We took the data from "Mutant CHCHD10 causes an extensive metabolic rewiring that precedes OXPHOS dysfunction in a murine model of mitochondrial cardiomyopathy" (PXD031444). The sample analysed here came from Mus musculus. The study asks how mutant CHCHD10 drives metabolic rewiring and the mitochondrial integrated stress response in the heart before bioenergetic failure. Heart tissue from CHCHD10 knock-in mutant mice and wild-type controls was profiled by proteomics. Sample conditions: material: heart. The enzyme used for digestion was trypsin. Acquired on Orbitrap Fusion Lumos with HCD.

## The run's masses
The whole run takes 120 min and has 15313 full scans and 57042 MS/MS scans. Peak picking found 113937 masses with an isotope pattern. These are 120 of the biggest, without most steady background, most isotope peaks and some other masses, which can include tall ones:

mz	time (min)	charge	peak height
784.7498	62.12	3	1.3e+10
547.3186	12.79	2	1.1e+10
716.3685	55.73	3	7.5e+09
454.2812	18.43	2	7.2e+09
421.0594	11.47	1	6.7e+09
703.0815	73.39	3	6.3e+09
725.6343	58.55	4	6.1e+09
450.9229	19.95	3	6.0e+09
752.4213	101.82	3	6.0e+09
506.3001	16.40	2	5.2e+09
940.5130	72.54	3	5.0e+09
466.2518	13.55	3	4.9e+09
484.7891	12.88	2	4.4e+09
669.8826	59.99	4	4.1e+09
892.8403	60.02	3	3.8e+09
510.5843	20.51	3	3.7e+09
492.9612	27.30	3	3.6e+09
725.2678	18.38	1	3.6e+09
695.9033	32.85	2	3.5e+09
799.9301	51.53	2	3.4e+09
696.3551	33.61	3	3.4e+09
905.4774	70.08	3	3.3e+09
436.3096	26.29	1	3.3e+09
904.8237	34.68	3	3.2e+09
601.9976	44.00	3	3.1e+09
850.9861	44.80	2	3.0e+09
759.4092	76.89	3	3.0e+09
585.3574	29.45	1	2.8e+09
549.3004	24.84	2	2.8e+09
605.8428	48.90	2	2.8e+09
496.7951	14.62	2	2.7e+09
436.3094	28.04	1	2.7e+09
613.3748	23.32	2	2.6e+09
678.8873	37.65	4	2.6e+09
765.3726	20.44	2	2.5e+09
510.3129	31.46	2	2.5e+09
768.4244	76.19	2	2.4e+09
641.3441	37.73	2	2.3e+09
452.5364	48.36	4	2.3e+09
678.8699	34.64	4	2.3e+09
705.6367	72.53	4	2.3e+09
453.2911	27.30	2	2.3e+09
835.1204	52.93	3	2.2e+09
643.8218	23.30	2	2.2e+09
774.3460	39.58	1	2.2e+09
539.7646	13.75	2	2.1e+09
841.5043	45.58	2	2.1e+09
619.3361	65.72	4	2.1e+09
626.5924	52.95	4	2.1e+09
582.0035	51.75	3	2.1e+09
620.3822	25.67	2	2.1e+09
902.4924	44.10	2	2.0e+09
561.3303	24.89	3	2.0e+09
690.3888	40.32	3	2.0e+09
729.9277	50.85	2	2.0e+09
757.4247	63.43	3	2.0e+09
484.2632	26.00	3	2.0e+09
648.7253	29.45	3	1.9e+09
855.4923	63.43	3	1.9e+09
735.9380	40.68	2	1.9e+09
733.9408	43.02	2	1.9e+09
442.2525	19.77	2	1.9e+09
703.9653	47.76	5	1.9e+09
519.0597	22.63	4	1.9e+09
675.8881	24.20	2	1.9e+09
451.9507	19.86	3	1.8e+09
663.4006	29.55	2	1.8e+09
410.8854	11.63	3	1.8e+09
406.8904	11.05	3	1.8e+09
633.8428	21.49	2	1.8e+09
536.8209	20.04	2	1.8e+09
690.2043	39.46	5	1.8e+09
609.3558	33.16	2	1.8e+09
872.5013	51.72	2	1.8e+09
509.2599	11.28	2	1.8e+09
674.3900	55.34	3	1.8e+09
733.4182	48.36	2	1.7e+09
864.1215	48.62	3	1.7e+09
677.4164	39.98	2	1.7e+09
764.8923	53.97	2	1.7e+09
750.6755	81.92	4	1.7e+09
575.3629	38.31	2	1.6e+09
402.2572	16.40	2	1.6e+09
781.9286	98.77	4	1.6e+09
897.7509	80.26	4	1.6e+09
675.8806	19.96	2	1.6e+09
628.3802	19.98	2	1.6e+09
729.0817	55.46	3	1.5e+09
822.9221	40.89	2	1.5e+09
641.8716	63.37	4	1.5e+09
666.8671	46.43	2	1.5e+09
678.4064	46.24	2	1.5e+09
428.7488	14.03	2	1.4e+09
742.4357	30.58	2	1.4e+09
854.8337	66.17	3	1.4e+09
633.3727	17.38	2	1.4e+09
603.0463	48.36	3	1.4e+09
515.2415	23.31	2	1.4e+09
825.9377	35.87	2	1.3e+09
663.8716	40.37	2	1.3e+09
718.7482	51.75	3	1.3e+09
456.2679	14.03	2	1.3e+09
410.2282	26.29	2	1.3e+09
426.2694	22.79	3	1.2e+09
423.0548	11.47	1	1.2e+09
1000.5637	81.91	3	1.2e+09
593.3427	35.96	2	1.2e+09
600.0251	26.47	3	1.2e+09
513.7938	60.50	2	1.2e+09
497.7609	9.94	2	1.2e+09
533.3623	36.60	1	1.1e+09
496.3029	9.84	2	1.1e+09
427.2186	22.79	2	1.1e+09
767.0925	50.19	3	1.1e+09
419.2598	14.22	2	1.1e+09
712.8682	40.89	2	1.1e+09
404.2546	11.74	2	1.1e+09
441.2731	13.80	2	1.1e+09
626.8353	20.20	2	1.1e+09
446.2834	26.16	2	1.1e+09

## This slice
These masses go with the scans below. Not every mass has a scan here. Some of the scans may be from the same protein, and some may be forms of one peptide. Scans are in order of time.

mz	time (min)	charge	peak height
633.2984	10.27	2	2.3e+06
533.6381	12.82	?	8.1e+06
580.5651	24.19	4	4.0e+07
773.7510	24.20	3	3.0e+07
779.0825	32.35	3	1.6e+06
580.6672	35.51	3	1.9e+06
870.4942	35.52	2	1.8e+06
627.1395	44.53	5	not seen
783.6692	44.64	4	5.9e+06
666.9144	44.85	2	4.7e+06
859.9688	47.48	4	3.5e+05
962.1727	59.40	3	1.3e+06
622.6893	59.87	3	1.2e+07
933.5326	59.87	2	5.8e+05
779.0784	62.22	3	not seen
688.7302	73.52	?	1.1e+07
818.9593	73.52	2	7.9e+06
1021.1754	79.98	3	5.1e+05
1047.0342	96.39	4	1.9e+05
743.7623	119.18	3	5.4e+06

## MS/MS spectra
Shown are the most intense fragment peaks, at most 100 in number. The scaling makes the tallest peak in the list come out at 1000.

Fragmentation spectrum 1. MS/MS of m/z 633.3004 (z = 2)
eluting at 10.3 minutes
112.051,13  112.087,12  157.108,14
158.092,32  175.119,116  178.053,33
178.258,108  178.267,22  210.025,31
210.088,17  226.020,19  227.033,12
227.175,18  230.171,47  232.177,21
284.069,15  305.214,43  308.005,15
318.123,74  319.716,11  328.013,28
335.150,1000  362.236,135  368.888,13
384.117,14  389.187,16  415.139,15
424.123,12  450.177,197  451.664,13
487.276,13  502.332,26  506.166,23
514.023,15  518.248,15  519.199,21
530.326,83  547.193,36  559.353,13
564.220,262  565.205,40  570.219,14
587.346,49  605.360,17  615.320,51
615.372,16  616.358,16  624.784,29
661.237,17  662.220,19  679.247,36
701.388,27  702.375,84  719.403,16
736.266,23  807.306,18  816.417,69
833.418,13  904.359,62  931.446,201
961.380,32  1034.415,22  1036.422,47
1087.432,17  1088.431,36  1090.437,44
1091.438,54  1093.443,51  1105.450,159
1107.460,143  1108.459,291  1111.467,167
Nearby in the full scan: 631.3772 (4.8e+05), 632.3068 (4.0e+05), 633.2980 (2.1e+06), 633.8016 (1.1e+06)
First choice: [+304.2071]-GPAGN[+0.9840]NDC[+57.0215]R
Assignment confidence: 90%
Alternatives: [+304.2071]-GPAGNN[+0.9840]DC[+57.0215]R 10%
Fragment annotation for the first candidate:
imm(R-NH3) 112.087
y1-H2O 157.108
y1-NH3 158.092
y1 175.119
tag ion 305.214
y2-NH3 318.123
y2 335.150
b1 362.236
y3 450.177
a3 502.332
b3 530.326
y4-NH3 547.193
a4 559.353
y4 564.220
int. PAGN[+0.9840]ND 570.219
b4 587.346
parent-NH3^2+ 624.784
y5-H2O 661.237
y5-NH3 662.220
y5 679.247
b5 702.375
y6 736.266
y7 807.306
b6 816.417
y8 904.359
b7 931.446

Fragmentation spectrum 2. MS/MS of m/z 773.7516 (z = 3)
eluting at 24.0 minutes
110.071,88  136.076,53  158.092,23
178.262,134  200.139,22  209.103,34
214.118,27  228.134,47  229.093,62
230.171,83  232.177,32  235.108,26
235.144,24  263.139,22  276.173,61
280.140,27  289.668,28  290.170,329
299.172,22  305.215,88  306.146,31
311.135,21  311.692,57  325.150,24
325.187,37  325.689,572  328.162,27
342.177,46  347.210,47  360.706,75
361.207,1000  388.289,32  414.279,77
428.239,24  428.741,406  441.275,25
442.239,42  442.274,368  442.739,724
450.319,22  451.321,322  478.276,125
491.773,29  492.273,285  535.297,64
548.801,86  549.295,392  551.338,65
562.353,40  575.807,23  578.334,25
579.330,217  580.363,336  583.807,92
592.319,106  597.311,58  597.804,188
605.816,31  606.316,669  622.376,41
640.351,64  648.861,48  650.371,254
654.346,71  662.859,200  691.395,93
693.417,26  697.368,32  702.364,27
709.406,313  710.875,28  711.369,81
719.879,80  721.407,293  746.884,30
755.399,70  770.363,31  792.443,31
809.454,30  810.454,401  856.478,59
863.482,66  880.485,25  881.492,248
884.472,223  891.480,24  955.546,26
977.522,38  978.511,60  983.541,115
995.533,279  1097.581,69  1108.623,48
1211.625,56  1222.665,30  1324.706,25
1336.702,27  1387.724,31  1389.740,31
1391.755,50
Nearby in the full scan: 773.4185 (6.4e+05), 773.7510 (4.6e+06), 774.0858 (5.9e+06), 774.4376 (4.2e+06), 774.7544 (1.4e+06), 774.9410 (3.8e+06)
First choice: [+304.2071]-HHAAYVNNLNATEEK[+304.2071]
Assignment confidence: 99%
Alternatives: none
Fragment annotation:
imm(H) 110.071
imm(Y) 136.076
int. NL-CO 200.139
int. HA 209.103
int. VN 214.118
int. NL 228.134
int. NN 229.093
int. AY 235.108
int. YV-CO 235.144
int. YV 263.139
int. HAA 280.140
b2^2+ 290.170
int. LNA 299.172
tag ion 305.215
int. AAY 306.146
b3^2+ 325.689
int. VNN 328.162
int. NNL 342.177
b4^2+ 361.207
a1 414.279
b1 442.274
b5^2+ 442.739
y1 451.321
b6^2+ 492.273
b7^2+ 549.295
a2 551.338
y2-H2O 562.353
b2 579.330
y2 580.363
b8-H2O^2+ 597.311
b8-NH3^2+ 597.804
b8^2+ 606.316
a3 622.376
b3 650.371
b9-NH3^2+ 654.346
b9^2+ 662.859
y3-H2O 691.395
a4 693.417
y3 709.406
b10-H2O^2+ 710.875
b10-NH3^2+ 711.369
b10^2+ 719.879
b4 721.407
b11-NH3^2+ 746.884
b11^2+ 755.399
y4-H2O 792.443
y4 810.454
a5 856.478
y5-H2O 863.482
y5 881.492
b5 884.472
a6 955.546
y6-H2O 977.522
y6-NH3 978.511
b6 983.541
y6 995.533
b7 1097.581
y7 1108.623
b8 1211.625
y8 1222.665
b9 1324.706
y9 1336.702

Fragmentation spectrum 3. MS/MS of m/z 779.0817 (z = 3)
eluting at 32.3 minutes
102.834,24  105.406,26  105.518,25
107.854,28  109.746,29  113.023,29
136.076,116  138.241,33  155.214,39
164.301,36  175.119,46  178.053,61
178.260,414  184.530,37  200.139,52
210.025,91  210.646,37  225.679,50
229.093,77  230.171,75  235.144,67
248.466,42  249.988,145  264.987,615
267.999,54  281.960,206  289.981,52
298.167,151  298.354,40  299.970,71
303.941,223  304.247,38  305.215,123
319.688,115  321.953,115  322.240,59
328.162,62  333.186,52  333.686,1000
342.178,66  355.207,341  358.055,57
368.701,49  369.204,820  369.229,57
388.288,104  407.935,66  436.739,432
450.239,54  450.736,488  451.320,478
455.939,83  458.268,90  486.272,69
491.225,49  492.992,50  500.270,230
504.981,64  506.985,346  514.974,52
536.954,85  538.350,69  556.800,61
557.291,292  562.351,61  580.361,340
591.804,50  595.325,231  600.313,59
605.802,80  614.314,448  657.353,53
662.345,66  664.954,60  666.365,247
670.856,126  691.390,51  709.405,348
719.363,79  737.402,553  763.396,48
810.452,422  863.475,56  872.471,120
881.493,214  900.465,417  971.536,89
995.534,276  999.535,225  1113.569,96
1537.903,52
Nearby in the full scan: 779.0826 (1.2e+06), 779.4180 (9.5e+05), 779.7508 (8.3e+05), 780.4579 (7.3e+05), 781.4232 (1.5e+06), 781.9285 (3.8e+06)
Compared with scan 2, the neutral mass is about 15.99 Da heavier. The peaks in common include scan 2's y1, y2, y3, y4, y5 and y6. Moved by the same mass, divided by the ion's charge: that scan's b1 to 458.268, b2 to 595.325, b2^2+ to 298.167, b3 to 666.365, b3^2+ to 333.686.
First choice: [+304.2071]-H[+15.9949]HAAYVNNLNATEEK[+304.2071]
Assignment confidence: 85%
Alternatives: none
Fragment annotation:
imm(Y) 136.076
int. NN 229.093
b2^2+ 298.167
tag ion 305.215
int. VNN 328.162
b3^2+ 333.686
int. NNL 342.178
y3^2+ 355.207
b4^2+ 369.204
b5^2+ 450.736
y1 451.320
b1 458.268
int. YVNN 491.225
b6^2+ 500.270
b7^2+ 557.291
y2-H2O 562.351
y2 580.361
b2 595.325
b8-NH3^2+ 605.802
b8^2+ 614.314
b9-NH3^2+ 662.345
b3 666.365
b9^2+ 670.856
y3-H2O 691.390
y3 709.405
b10-NH3^2+ 719.363
b4 737.402
b11^2+ 763.396
y4 810.452
y5-H2O 863.475
a5 872.471
y5 881.493
b5 900.465
a6 971.536
y6 995.534
b6 999.535
b7 1113.569

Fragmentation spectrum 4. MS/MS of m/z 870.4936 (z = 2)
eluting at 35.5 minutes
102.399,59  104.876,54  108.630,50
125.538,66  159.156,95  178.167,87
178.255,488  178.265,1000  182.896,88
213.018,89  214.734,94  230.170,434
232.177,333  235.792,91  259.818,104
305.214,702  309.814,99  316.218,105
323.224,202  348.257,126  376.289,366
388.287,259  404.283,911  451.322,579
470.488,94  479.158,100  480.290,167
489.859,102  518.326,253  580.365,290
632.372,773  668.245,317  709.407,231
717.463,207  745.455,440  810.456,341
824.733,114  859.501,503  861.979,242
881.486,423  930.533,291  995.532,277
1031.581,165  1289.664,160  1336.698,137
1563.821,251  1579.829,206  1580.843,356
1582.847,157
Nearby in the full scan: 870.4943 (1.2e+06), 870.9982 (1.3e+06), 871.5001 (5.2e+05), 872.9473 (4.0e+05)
Compared with scan 2, this peptide measures about 579.26 Da lighter. Shared peaks include that scan's y1, y2, y3, y4, y5, y6 and y9. Moved by the same mass: scan 2's b6 to 404.283 (b1 here), b7 to 518.326 (b2 here), b8 to 632.372 (b3 here), b9 to 745.455 (b4 here).
First choice: [+304.2071]-VNNLNATEEK[+304.2071]
Assignment confidence: 99%
Alternatives: none
Fragment annotation:
tag ion 305.214
a1 376.289
b1 404.283
y1 451.322
b2 518.326
y2 580.365
b3 632.372
y3 709.407
a4 717.463
b4 745.455
y4 810.456
b5 859.501
parent-NH3^2+ 861.979
y5 881.486
b6 930.533
y6 995.532
b7 1031.581
b9 1289.664
y9 1336.698

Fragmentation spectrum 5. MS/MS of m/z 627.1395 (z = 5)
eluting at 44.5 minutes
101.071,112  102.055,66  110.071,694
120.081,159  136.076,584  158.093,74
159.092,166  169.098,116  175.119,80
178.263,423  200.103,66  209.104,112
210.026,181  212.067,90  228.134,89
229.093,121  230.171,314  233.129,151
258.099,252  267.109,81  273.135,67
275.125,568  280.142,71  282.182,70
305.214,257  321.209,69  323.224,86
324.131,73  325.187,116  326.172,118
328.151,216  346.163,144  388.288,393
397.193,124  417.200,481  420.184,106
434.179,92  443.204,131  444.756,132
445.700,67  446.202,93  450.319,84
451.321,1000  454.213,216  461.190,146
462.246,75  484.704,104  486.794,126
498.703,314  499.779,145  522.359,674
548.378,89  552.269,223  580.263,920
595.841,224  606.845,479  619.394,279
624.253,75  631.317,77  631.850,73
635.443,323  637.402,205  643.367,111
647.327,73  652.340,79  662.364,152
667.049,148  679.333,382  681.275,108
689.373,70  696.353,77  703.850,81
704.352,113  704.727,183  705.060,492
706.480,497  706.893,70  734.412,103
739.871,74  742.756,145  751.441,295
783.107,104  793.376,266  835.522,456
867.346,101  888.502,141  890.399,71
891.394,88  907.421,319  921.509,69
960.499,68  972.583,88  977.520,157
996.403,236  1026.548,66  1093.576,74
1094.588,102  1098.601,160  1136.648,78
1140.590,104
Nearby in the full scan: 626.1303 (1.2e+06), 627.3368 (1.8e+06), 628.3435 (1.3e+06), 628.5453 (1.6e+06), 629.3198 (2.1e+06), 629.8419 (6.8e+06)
First choice: HHAAYVNNLNATEEK[+304.2071]YHEALAK[+304.2071]
Assignment confidence: 99%
Alternatives: none
Fragment annotation:
imm(E) 102.055
imm(H) 110.071
imm(Y) 136.076
b4^2+ 209.104
int. NL 228.134
int. NN 229.093
int. HE 267.109
b2 275.125
int. HAA 280.142
tag ion 305.214
b3-H2O 328.151
b3 346.163
b7^2+ 397.193
b4 417.200
int. HAAY 443.204
b8-NH3^2+ 445.700
y1 451.321
b8^2+ 454.213
y6^2+ 486.794
y2 522.359
a5 552.269
b5 580.263
y3 635.443
b6 679.333
y13^3+ 704.727
y4 706.480
b7 793.376
y5 835.522
b8-NH3 890.399
b8 907.421
y6 972.583

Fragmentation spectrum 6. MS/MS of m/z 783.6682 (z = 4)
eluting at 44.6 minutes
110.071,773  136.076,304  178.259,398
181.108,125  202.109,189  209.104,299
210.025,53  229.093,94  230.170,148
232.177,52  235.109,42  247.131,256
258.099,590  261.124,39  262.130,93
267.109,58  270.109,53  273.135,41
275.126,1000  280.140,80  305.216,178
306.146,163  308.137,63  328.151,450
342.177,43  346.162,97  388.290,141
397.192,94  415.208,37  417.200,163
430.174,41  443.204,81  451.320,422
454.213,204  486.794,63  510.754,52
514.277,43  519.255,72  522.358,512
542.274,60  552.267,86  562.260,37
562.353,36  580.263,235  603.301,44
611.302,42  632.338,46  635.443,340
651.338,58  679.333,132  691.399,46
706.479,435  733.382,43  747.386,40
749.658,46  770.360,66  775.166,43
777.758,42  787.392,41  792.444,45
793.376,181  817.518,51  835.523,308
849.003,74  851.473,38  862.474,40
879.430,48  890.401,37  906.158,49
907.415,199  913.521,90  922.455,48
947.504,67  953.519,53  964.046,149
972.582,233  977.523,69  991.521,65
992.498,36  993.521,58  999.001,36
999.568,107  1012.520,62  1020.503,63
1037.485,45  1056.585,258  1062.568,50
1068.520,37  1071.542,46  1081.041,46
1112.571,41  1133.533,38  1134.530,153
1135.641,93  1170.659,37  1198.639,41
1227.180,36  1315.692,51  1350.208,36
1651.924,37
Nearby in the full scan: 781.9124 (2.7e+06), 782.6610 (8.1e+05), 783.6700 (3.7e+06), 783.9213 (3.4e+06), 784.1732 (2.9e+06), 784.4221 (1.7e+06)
Same neutral mass as scan 5, at another charge and at about the same time. The peaks in common include that scan's b8^2+, y1, y2, y3, y4, y5, y6 and y6^2+.
First choice: HHAAYVNNLNATEEK[+304.2071]YHEALAK[+304.2071]
Assignment confidence: 99%
Alternatives: none
Fragment annotation:
imm(H) 110.071
imm(Y) 136.076
b4^2+ 209.104
int. NN 229.093
int. AY 235.109
a2 247.131
int. HE 267.109
b2 275.126
int. HAA 280.140
tag ion 305.216
int. AAY 306.146
b3-H2O 328.151
int. NNL 342.177
b3 346.162
b7^2+ 397.192
b4 417.200
int. YHE 430.174
int. HAAY 443.204
y1 451.320
b8^2+ 454.213
y6^2+ 486.794
b9^2+ 510.754
y2 522.358
a5 552.267
int. EK[+304.2071] 562.353
b5 580.263
b11^2+ 603.301
y3 635.443
a6 651.338
b6 679.333
int. EEK[+304.2071] 691.399
y4 706.479
int. TEEK[+304.2071] 792.444
b7 793.376
y5-H2O 817.518
y5 835.523
y9^2+ 849.003
y17^3+ 851.473
int. EK[+304.2071]YH 862.474
a8 879.430
b8 907.415
y10^2+ 913.521
y11^2+ 964.046
y6 972.582
y12^2+ 999.568
b9 1020.503
y13^2+ 1056.585
b16-H2O^2+ 1071.542
y7 1135.641
y16^2+ 1227.180

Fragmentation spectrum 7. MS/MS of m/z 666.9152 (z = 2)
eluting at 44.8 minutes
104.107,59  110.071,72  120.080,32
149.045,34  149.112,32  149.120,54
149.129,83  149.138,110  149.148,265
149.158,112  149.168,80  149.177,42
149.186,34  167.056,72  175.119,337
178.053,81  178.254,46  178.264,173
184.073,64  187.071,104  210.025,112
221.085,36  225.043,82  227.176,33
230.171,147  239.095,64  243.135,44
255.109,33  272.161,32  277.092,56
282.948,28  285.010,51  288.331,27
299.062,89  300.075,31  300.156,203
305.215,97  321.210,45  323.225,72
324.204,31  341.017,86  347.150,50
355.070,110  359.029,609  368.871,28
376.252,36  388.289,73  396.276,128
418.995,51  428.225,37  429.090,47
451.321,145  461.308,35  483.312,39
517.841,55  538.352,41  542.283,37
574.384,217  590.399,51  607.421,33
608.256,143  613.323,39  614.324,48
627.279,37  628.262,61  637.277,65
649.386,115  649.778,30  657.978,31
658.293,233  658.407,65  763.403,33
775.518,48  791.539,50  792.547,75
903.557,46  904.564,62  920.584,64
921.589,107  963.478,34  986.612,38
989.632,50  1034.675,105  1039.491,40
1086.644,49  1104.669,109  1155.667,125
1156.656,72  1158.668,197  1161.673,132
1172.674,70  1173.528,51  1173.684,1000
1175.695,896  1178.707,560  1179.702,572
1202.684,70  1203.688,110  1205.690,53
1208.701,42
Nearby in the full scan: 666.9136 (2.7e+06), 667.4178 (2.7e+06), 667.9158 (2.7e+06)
First choice: GELLEAIK[+304.2071]R
Assignment confidence: 80%
Alternatives: none
Fragment annotation:
y1 175.119
b2 187.071
a3 272.161
b3 300.156
tag ion 305.215
y4^2+ 396.276
b5 542.283
y2-NH3 590.399
y2 607.421
b6 613.323
y4 791.539
y5-NH3 903.557
y5 920.584

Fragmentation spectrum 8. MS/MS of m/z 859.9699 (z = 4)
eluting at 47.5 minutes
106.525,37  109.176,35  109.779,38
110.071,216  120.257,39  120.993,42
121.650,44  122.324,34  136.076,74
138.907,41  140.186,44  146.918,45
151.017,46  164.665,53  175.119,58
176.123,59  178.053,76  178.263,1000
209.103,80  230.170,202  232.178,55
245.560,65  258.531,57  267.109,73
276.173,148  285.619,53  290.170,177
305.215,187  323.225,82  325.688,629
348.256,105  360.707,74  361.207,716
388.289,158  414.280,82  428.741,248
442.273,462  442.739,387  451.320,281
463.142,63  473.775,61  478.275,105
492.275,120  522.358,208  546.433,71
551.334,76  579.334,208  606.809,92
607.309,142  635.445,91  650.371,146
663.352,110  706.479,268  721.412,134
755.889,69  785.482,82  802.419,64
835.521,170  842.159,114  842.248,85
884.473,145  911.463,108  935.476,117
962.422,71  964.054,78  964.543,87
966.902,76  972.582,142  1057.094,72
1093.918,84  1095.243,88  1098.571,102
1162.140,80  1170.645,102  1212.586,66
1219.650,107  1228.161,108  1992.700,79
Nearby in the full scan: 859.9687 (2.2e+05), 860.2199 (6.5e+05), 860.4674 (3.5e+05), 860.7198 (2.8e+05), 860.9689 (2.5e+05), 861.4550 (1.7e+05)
Against scan 5, this peptide measures about 305.19 Da heavier. Recurring here: that scan's y1, y2, y3, y4, y5 and y6. Moved by the same mass, divided by the ion's charge: that scan's b7 to 1098.571, b8^2+ to 606.809.
First choice: [+304.2071]-HHAAYVN[+0.9840]NLNATEEK[+304.2071]YHEALAK[+304.2071]
Assignment confidence: 75%
Alternatives: [+304.2071]-HHAAYVNN[+0.9840]LNATEEK[+304.2071]YHEALAK[+304.2071] 25%
Fragment annotation for the first candidate:
imm(H) 110.071
imm(Y) 136.076
int. HA 209.103
int. HE 267.109
b2^2+ 290.170
tag ion 305.215
b3^2+ 325.688
b4^2+ 361.207
a1 414.280
b1 442.273
b5^2+ 442.739
y1 451.320
y6-NH3^2+ 478.275
b6^2+ 492.275
y2 522.358
a2 551.334
b2 579.334
b8^2+ 606.809
y3 635.445
b3 650.371
b9^2+ 663.352
y4 706.479
b4 721.412
b11^2+ 755.889
y5 835.521
b5 884.473
y11^2+ 964.054
y6 972.582
b7 1098.571

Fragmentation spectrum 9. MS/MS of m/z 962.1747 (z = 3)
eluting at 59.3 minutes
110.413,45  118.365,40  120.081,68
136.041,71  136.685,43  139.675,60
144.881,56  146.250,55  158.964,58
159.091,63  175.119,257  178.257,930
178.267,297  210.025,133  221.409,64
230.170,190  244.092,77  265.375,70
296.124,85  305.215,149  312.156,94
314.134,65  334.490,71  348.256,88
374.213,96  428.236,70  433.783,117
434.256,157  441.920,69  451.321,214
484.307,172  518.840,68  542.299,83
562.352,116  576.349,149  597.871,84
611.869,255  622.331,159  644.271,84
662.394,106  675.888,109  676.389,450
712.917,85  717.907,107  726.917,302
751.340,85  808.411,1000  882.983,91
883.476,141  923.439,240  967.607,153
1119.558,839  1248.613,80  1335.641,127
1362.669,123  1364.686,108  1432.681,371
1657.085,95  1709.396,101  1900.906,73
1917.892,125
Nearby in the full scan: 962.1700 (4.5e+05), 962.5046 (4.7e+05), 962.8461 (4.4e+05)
First choice: [+304.2071]-EK[+304.2071]TPSAETPSEPVDWTFAQR
Assignment confidence: 99%
Alternatives: none
Fragment annotation:
imm(F) 120.081
imm(W) 159.091
y1 175.119
int. PSE-H2O 296.124
tag ion 305.215
int. PVD 312.156
int. PSE 314.134
y3 374.213
b2^2+ 433.783
b1 434.256
b3^2+ 484.307
b5^2+ 576.349
b6^2+ 611.869
y5 622.331
b7^2+ 676.389
b8-H2O^2+ 717.907
b8^2+ 726.917
y6 808.411
b11^2+ 883.476
y7 923.439
b3 967.607
y9 1119.558
y11 1335.641
y12 1432.681
y17 1917.892

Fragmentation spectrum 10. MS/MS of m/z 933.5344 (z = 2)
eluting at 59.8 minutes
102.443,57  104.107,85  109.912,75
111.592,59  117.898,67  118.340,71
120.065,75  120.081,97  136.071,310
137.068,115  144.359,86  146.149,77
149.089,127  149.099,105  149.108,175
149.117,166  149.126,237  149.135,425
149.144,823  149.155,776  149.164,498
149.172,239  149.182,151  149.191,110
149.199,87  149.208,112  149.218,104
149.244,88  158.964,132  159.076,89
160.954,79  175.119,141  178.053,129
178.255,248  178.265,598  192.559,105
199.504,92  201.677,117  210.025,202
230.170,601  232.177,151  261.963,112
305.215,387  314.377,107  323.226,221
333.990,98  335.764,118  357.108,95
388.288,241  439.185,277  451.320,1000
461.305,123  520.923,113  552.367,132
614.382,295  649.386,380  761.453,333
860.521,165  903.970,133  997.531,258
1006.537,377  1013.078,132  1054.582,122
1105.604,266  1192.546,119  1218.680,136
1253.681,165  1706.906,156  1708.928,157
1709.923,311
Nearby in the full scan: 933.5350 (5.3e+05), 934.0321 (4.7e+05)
First choice: TK[+304.2071]DIEDVFYK[+304.2071]
Assignment confidence: 99%
Alternatives: none
Fragment annotation:
imm(F) 120.081
tag ion 305.215
y1 451.320
y2 614.382
b3 649.386
y3 761.453
y4 860.521
b6 1006.537
b7 1105.604

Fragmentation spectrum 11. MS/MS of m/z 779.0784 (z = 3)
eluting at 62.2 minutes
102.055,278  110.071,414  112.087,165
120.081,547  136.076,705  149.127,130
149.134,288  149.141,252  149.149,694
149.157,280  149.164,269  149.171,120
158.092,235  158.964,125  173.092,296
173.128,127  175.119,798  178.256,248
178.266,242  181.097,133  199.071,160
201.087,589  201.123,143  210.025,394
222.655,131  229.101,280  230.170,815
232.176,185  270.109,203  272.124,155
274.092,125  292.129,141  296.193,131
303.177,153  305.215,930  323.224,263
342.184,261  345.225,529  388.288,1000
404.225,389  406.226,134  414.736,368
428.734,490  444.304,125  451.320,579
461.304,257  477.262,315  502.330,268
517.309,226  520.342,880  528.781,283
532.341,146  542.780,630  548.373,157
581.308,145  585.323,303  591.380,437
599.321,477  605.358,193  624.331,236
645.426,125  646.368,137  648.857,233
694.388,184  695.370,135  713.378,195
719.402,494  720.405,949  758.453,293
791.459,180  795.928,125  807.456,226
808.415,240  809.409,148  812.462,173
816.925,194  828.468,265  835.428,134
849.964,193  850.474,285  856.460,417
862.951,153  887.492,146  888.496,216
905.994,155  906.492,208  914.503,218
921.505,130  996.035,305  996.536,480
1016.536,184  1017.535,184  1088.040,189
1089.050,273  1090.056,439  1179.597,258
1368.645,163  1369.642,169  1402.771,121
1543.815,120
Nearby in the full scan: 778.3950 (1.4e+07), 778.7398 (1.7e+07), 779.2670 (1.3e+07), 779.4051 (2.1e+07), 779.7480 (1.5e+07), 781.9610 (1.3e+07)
First choice: no reliable match

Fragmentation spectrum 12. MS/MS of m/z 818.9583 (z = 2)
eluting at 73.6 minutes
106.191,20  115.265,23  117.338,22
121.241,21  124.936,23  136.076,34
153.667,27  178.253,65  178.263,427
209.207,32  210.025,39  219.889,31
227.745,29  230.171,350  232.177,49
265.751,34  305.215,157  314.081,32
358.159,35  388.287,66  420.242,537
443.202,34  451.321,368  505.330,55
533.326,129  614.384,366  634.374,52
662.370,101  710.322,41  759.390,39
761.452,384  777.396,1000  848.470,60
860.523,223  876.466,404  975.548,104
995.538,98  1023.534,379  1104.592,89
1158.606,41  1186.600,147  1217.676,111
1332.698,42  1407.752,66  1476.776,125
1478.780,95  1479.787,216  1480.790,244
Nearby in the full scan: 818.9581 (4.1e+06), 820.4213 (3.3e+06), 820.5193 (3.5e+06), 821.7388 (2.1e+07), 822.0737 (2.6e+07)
Against scan 10, this peptide measures about 229.15 Da lighter. The peaks in common include that scan's y1, y2, y3 and y4. Moved by the same mass: scan 10's b3 to 420.242 (b1 here), b6 to 777.396 (b4 here), b7 to 876.466 (b5 here).
First choice: [+304.2071]-DIEDVFYK[+304.2071]
Assignment confidence: 99%
Alternatives: none
Fragment annotation:
imm(Y) 136.076
tag ion 305.215
int. IED 358.159
b1 420.242
y1 451.321
a2 505.330
b2 533.326
y2 614.384
a3 634.374
b3 662.370
b4-H2O 759.390
y3 761.452
b4 777.396
a5 848.470
y4 860.523
b5 876.466
y5 975.548
a6 995.538
b6 1023.534
y6 1104.592
a7 1158.606
b7 1186.600
y7 1217.676

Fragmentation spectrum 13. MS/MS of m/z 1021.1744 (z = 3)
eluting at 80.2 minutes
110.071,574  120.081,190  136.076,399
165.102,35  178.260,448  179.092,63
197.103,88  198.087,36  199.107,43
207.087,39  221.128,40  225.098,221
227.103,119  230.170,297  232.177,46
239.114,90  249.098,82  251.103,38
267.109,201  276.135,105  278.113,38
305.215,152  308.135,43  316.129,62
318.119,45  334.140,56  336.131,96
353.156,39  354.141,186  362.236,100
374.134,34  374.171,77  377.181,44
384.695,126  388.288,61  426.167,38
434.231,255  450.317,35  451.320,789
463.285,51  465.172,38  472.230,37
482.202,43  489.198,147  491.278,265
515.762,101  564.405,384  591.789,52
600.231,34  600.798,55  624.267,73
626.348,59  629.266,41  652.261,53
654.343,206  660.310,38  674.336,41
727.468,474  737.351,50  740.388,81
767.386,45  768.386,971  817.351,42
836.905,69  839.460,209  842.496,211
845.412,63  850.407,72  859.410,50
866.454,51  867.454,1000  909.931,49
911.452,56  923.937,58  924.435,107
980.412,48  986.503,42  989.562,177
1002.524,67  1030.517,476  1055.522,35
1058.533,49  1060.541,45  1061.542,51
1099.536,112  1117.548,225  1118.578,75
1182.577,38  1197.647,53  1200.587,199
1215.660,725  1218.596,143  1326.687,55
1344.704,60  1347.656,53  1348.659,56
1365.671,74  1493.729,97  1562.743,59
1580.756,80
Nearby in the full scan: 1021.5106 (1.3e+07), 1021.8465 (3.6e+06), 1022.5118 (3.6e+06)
First choice: [+304.2071]-GEYNVYSTFQSHEPEFDYLK[+304.2071]
Assignment confidence: 99%
Alternatives: none
Fragment annotation:
imm(H) 110.071
imm(F) 120.081
imm(Y) 136.076
int. SH-CO 197.103
int. EP-CO 199.107
int. SH-H2O 207.087
int. SH 225.098
int. EP 227.103
int. HE-CO 239.114
int. HE-H2O 249.098
int. YS 251.103
int. HE 267.109
int. FQ 276.135
int. YN 278.113
tag ion 305.215
int. SHE-H2O 336.131
int. QSH 353.156
int. SHE 354.141
b1 362.236
int. PEF 374.171
int. YNV 377.181
int. FDY 426.167
y1 451.320
a2 463.285
int. QSHE 482.202
int. PEFD 489.198
b2 491.278
y2 564.405
a3 626.348
int. PEFDY 652.261
b3 654.343
y3 727.468
a4 740.388
b4 768.386
a5 839.460
y4 842.496
b12-H2O^2+ 850.407
b12^2+ 859.410
b5 867.454
b13^2+ 923.937
b13^2+ iso1 924.435
y5 989.562
a6 1002.524
b6 1030.517
b7-H2O 1099.536
b7 1117.548
y7-H2O 1197.647
b8-H2O 1200.587
y7 1215.660
b8 1218.596
y8-H2O 1326.687
y8 1344.704
b9-H2O 1347.656
b9-H2O iso1 1348.659
b9 1365.671
b10 1493.729
b11-H2O 1562.743
b11 1580.756

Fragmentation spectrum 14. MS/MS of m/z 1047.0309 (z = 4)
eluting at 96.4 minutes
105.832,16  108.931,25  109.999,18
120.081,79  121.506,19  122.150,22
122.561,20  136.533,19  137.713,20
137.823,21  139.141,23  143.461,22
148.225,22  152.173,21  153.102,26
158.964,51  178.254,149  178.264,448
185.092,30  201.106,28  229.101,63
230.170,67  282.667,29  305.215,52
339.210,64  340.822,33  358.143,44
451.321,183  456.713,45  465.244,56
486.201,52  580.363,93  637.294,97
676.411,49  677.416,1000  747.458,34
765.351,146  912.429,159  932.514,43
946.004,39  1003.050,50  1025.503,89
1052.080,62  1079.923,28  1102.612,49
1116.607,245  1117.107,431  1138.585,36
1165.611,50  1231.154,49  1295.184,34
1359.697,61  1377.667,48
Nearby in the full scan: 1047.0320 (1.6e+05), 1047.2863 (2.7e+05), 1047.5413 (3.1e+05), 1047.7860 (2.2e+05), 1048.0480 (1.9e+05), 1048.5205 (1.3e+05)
First choice: [+304.2071]-C[+57.0215]GDGAFLLTTTPRPVIVEPMEQFDDEDGLPEK[+304.2071]
Assignment confidence: 90%
Alternatives: none
Fragment annotation:
imm(F) 120.081
int. PM-CO 201.106
int. PM 229.101
tag ion 305.215
y3^2+ 339.210
int. EPM 358.143
y1 451.321
b1 465.244
int. PMEQ 486.201
y2 580.363
b3 637.294
y3 677.416
b5 765.351
b6 912.429
b15^2+ 946.004
b7 1025.503
b17^2+ 1052.080
b18^2+ 1116.607
b18^2+ iso1 1117.107
b8 1138.585
b21^2+ 1295.184

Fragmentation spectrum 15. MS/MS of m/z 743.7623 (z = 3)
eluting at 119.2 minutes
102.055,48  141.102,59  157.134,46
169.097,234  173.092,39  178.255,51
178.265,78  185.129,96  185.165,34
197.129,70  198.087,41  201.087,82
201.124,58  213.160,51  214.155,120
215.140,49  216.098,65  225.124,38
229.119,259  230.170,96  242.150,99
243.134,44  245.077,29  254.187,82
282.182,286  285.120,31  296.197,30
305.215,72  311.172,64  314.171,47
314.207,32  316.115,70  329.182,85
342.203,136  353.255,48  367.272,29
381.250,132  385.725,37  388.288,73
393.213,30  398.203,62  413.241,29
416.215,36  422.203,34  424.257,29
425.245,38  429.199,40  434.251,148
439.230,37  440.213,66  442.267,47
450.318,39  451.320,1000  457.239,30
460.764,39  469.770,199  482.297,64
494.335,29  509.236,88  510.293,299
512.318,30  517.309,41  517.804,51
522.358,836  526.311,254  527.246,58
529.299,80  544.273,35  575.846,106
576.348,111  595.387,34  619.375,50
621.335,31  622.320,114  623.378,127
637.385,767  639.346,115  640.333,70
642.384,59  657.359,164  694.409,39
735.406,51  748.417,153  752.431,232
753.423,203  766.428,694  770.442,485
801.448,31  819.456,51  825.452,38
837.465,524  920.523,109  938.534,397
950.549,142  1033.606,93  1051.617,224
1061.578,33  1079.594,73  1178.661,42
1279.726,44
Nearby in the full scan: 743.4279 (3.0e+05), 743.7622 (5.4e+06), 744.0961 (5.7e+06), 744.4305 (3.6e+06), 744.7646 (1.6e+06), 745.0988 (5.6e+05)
First choice: QLSQSLLPAIVELAEDAK[+304.2071]
Assignment confidence: 99%
Alternatives: none
Fragment annotation:
imm(E) 102.055
int. PA-CO 141.102
int. AI-CO 157.134
int. PA 169.097
int. AE-CO 173.092
int. AI 185.129
int. IV-CO 185.165
int. SQ-H2O 198.087
int. AE 201.087
int. LS 201.124
int. IV 213.160
a2 214.155
int. EL-CO 215.140
int. SQ 216.098
b2-NH3 225.124
int. VE 229.119
b2 242.150
int. EL 243.134
int. ED 245.077
int. LPA 282.182
int. SLL-H2O 296.197
tag ion 305.215
b3-H2O 311.172
int. ELA 314.171
int. SLL 314.207
int. AED 316.115
b3 329.182
int. IVE 342.203
int. PAIV 381.250
int. AIVE 413.241
int. LSQS 416.215
int. LAED 429.199
b4-H2O 439.230
b4-NH3 440.213
int. QSLL 442.267
y1 451.320
b4 457.239
int. PAIVE 510.293
y2 522.358
b5-NH3 527.246
b5 544.273
y3-H2O 619.375
int. PAIVEL 623.378
y3 637.385
b6-H2O 639.346
b6-NH3 640.333
b6 657.359
y4-H2O 748.417
b7-H2O 752.431
y4 766.428
b7 770.442
y5-H2O 819.456
y5 837.465
b9-H2O 920.523
b9 938.534
y6 950.549
b10-H2O 1033.606
b10 1051.617
y7-H2O 1061.578
y7 1079.594
y8 1178.661
b12 1279.726

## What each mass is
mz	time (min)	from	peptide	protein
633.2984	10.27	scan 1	[+304.2071]-GPAGN[+0.9840]NDC[+57.0215]R (site uncertain)	Srsf1
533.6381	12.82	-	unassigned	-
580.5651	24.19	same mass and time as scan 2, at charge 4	[+304.2071]-HHAAYVNNLNATEEK[+304.2071]	Sod2
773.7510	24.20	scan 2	[+304.2071]-HHAAYVNNLNATEEK[+304.2071]	Sod2
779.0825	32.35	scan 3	[+304.2071]-H[+15.9949]HAAYVNNLNATEEK[+304.2071]	Sod2
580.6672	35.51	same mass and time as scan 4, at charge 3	[+304.2071]-VNNLNATEEK[+304.2071]	Sod2
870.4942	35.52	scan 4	[+304.2071]-VNNLNATEEK[+304.2071]	Sod2
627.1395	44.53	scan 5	HHAAYVNNLNATEEK[+304.2071]YHEALAK[+304.2071]	Sod2
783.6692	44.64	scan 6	HHAAYVNNLNATEEK[+304.2071]YHEALAK[+304.2071]	Sod2
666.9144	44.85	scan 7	GELLEAIK[+304.2071]R (uncertain)	Sod2, if the peptide is right
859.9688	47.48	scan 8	[+304.2071]-HHAAYVN[+0.9840]NLNATEEK[+304.2071]YHEALAK[+304.2071] (site uncertain)	Sod2
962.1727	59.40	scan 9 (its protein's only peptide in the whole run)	[+304.2071]-EK[+304.2071]TPSAETPSEPVDWTFAQR	Kif1b (rests on one peptide)
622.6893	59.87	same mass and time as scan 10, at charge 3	TK[+304.2071]DIEDVFYK[+304.2071]	Srsf1
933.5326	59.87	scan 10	TK[+304.2071]DIEDVFYK[+304.2071]	Srsf1
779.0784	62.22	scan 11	unassigned	-
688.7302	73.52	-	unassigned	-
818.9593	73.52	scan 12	[+304.2071]-DIEDVFYK[+304.2071]	Srsf1
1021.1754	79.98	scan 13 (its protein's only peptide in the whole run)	[+304.2071]-GEYNVYSTFQSHEPEFDYLK[+304.2071]	Ppp2r2a (or a close relative) (rests on one peptide)
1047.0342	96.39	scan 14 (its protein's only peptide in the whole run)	[+304.2071]-C[+57.0215]GDGAFLLTTTPRPVIVEPMEQFDDEDGLPEK[+304.2071]	Pspc1 (rests on one peptide)
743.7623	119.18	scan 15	QLSQSLLPAIVELAEDAK[+304.2071]	Ppp2r1a (or a close relative)

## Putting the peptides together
- Scans 1, 10 and 12: 3 peptides of Serine/arginine-rich splicing factor 1 (Srsf1, Q6PDM2). These scans cover residues 9-17 and 29-38 of its 248 residues.
- Scans 2, 3, 4, 5, 6 and 8: 3 peptides of Superoxide dismutase [Mn], mitochondrial (Sod2, P09671). These scans cover residues 54-75 of its 222 residues. Scan 7 may belong here too.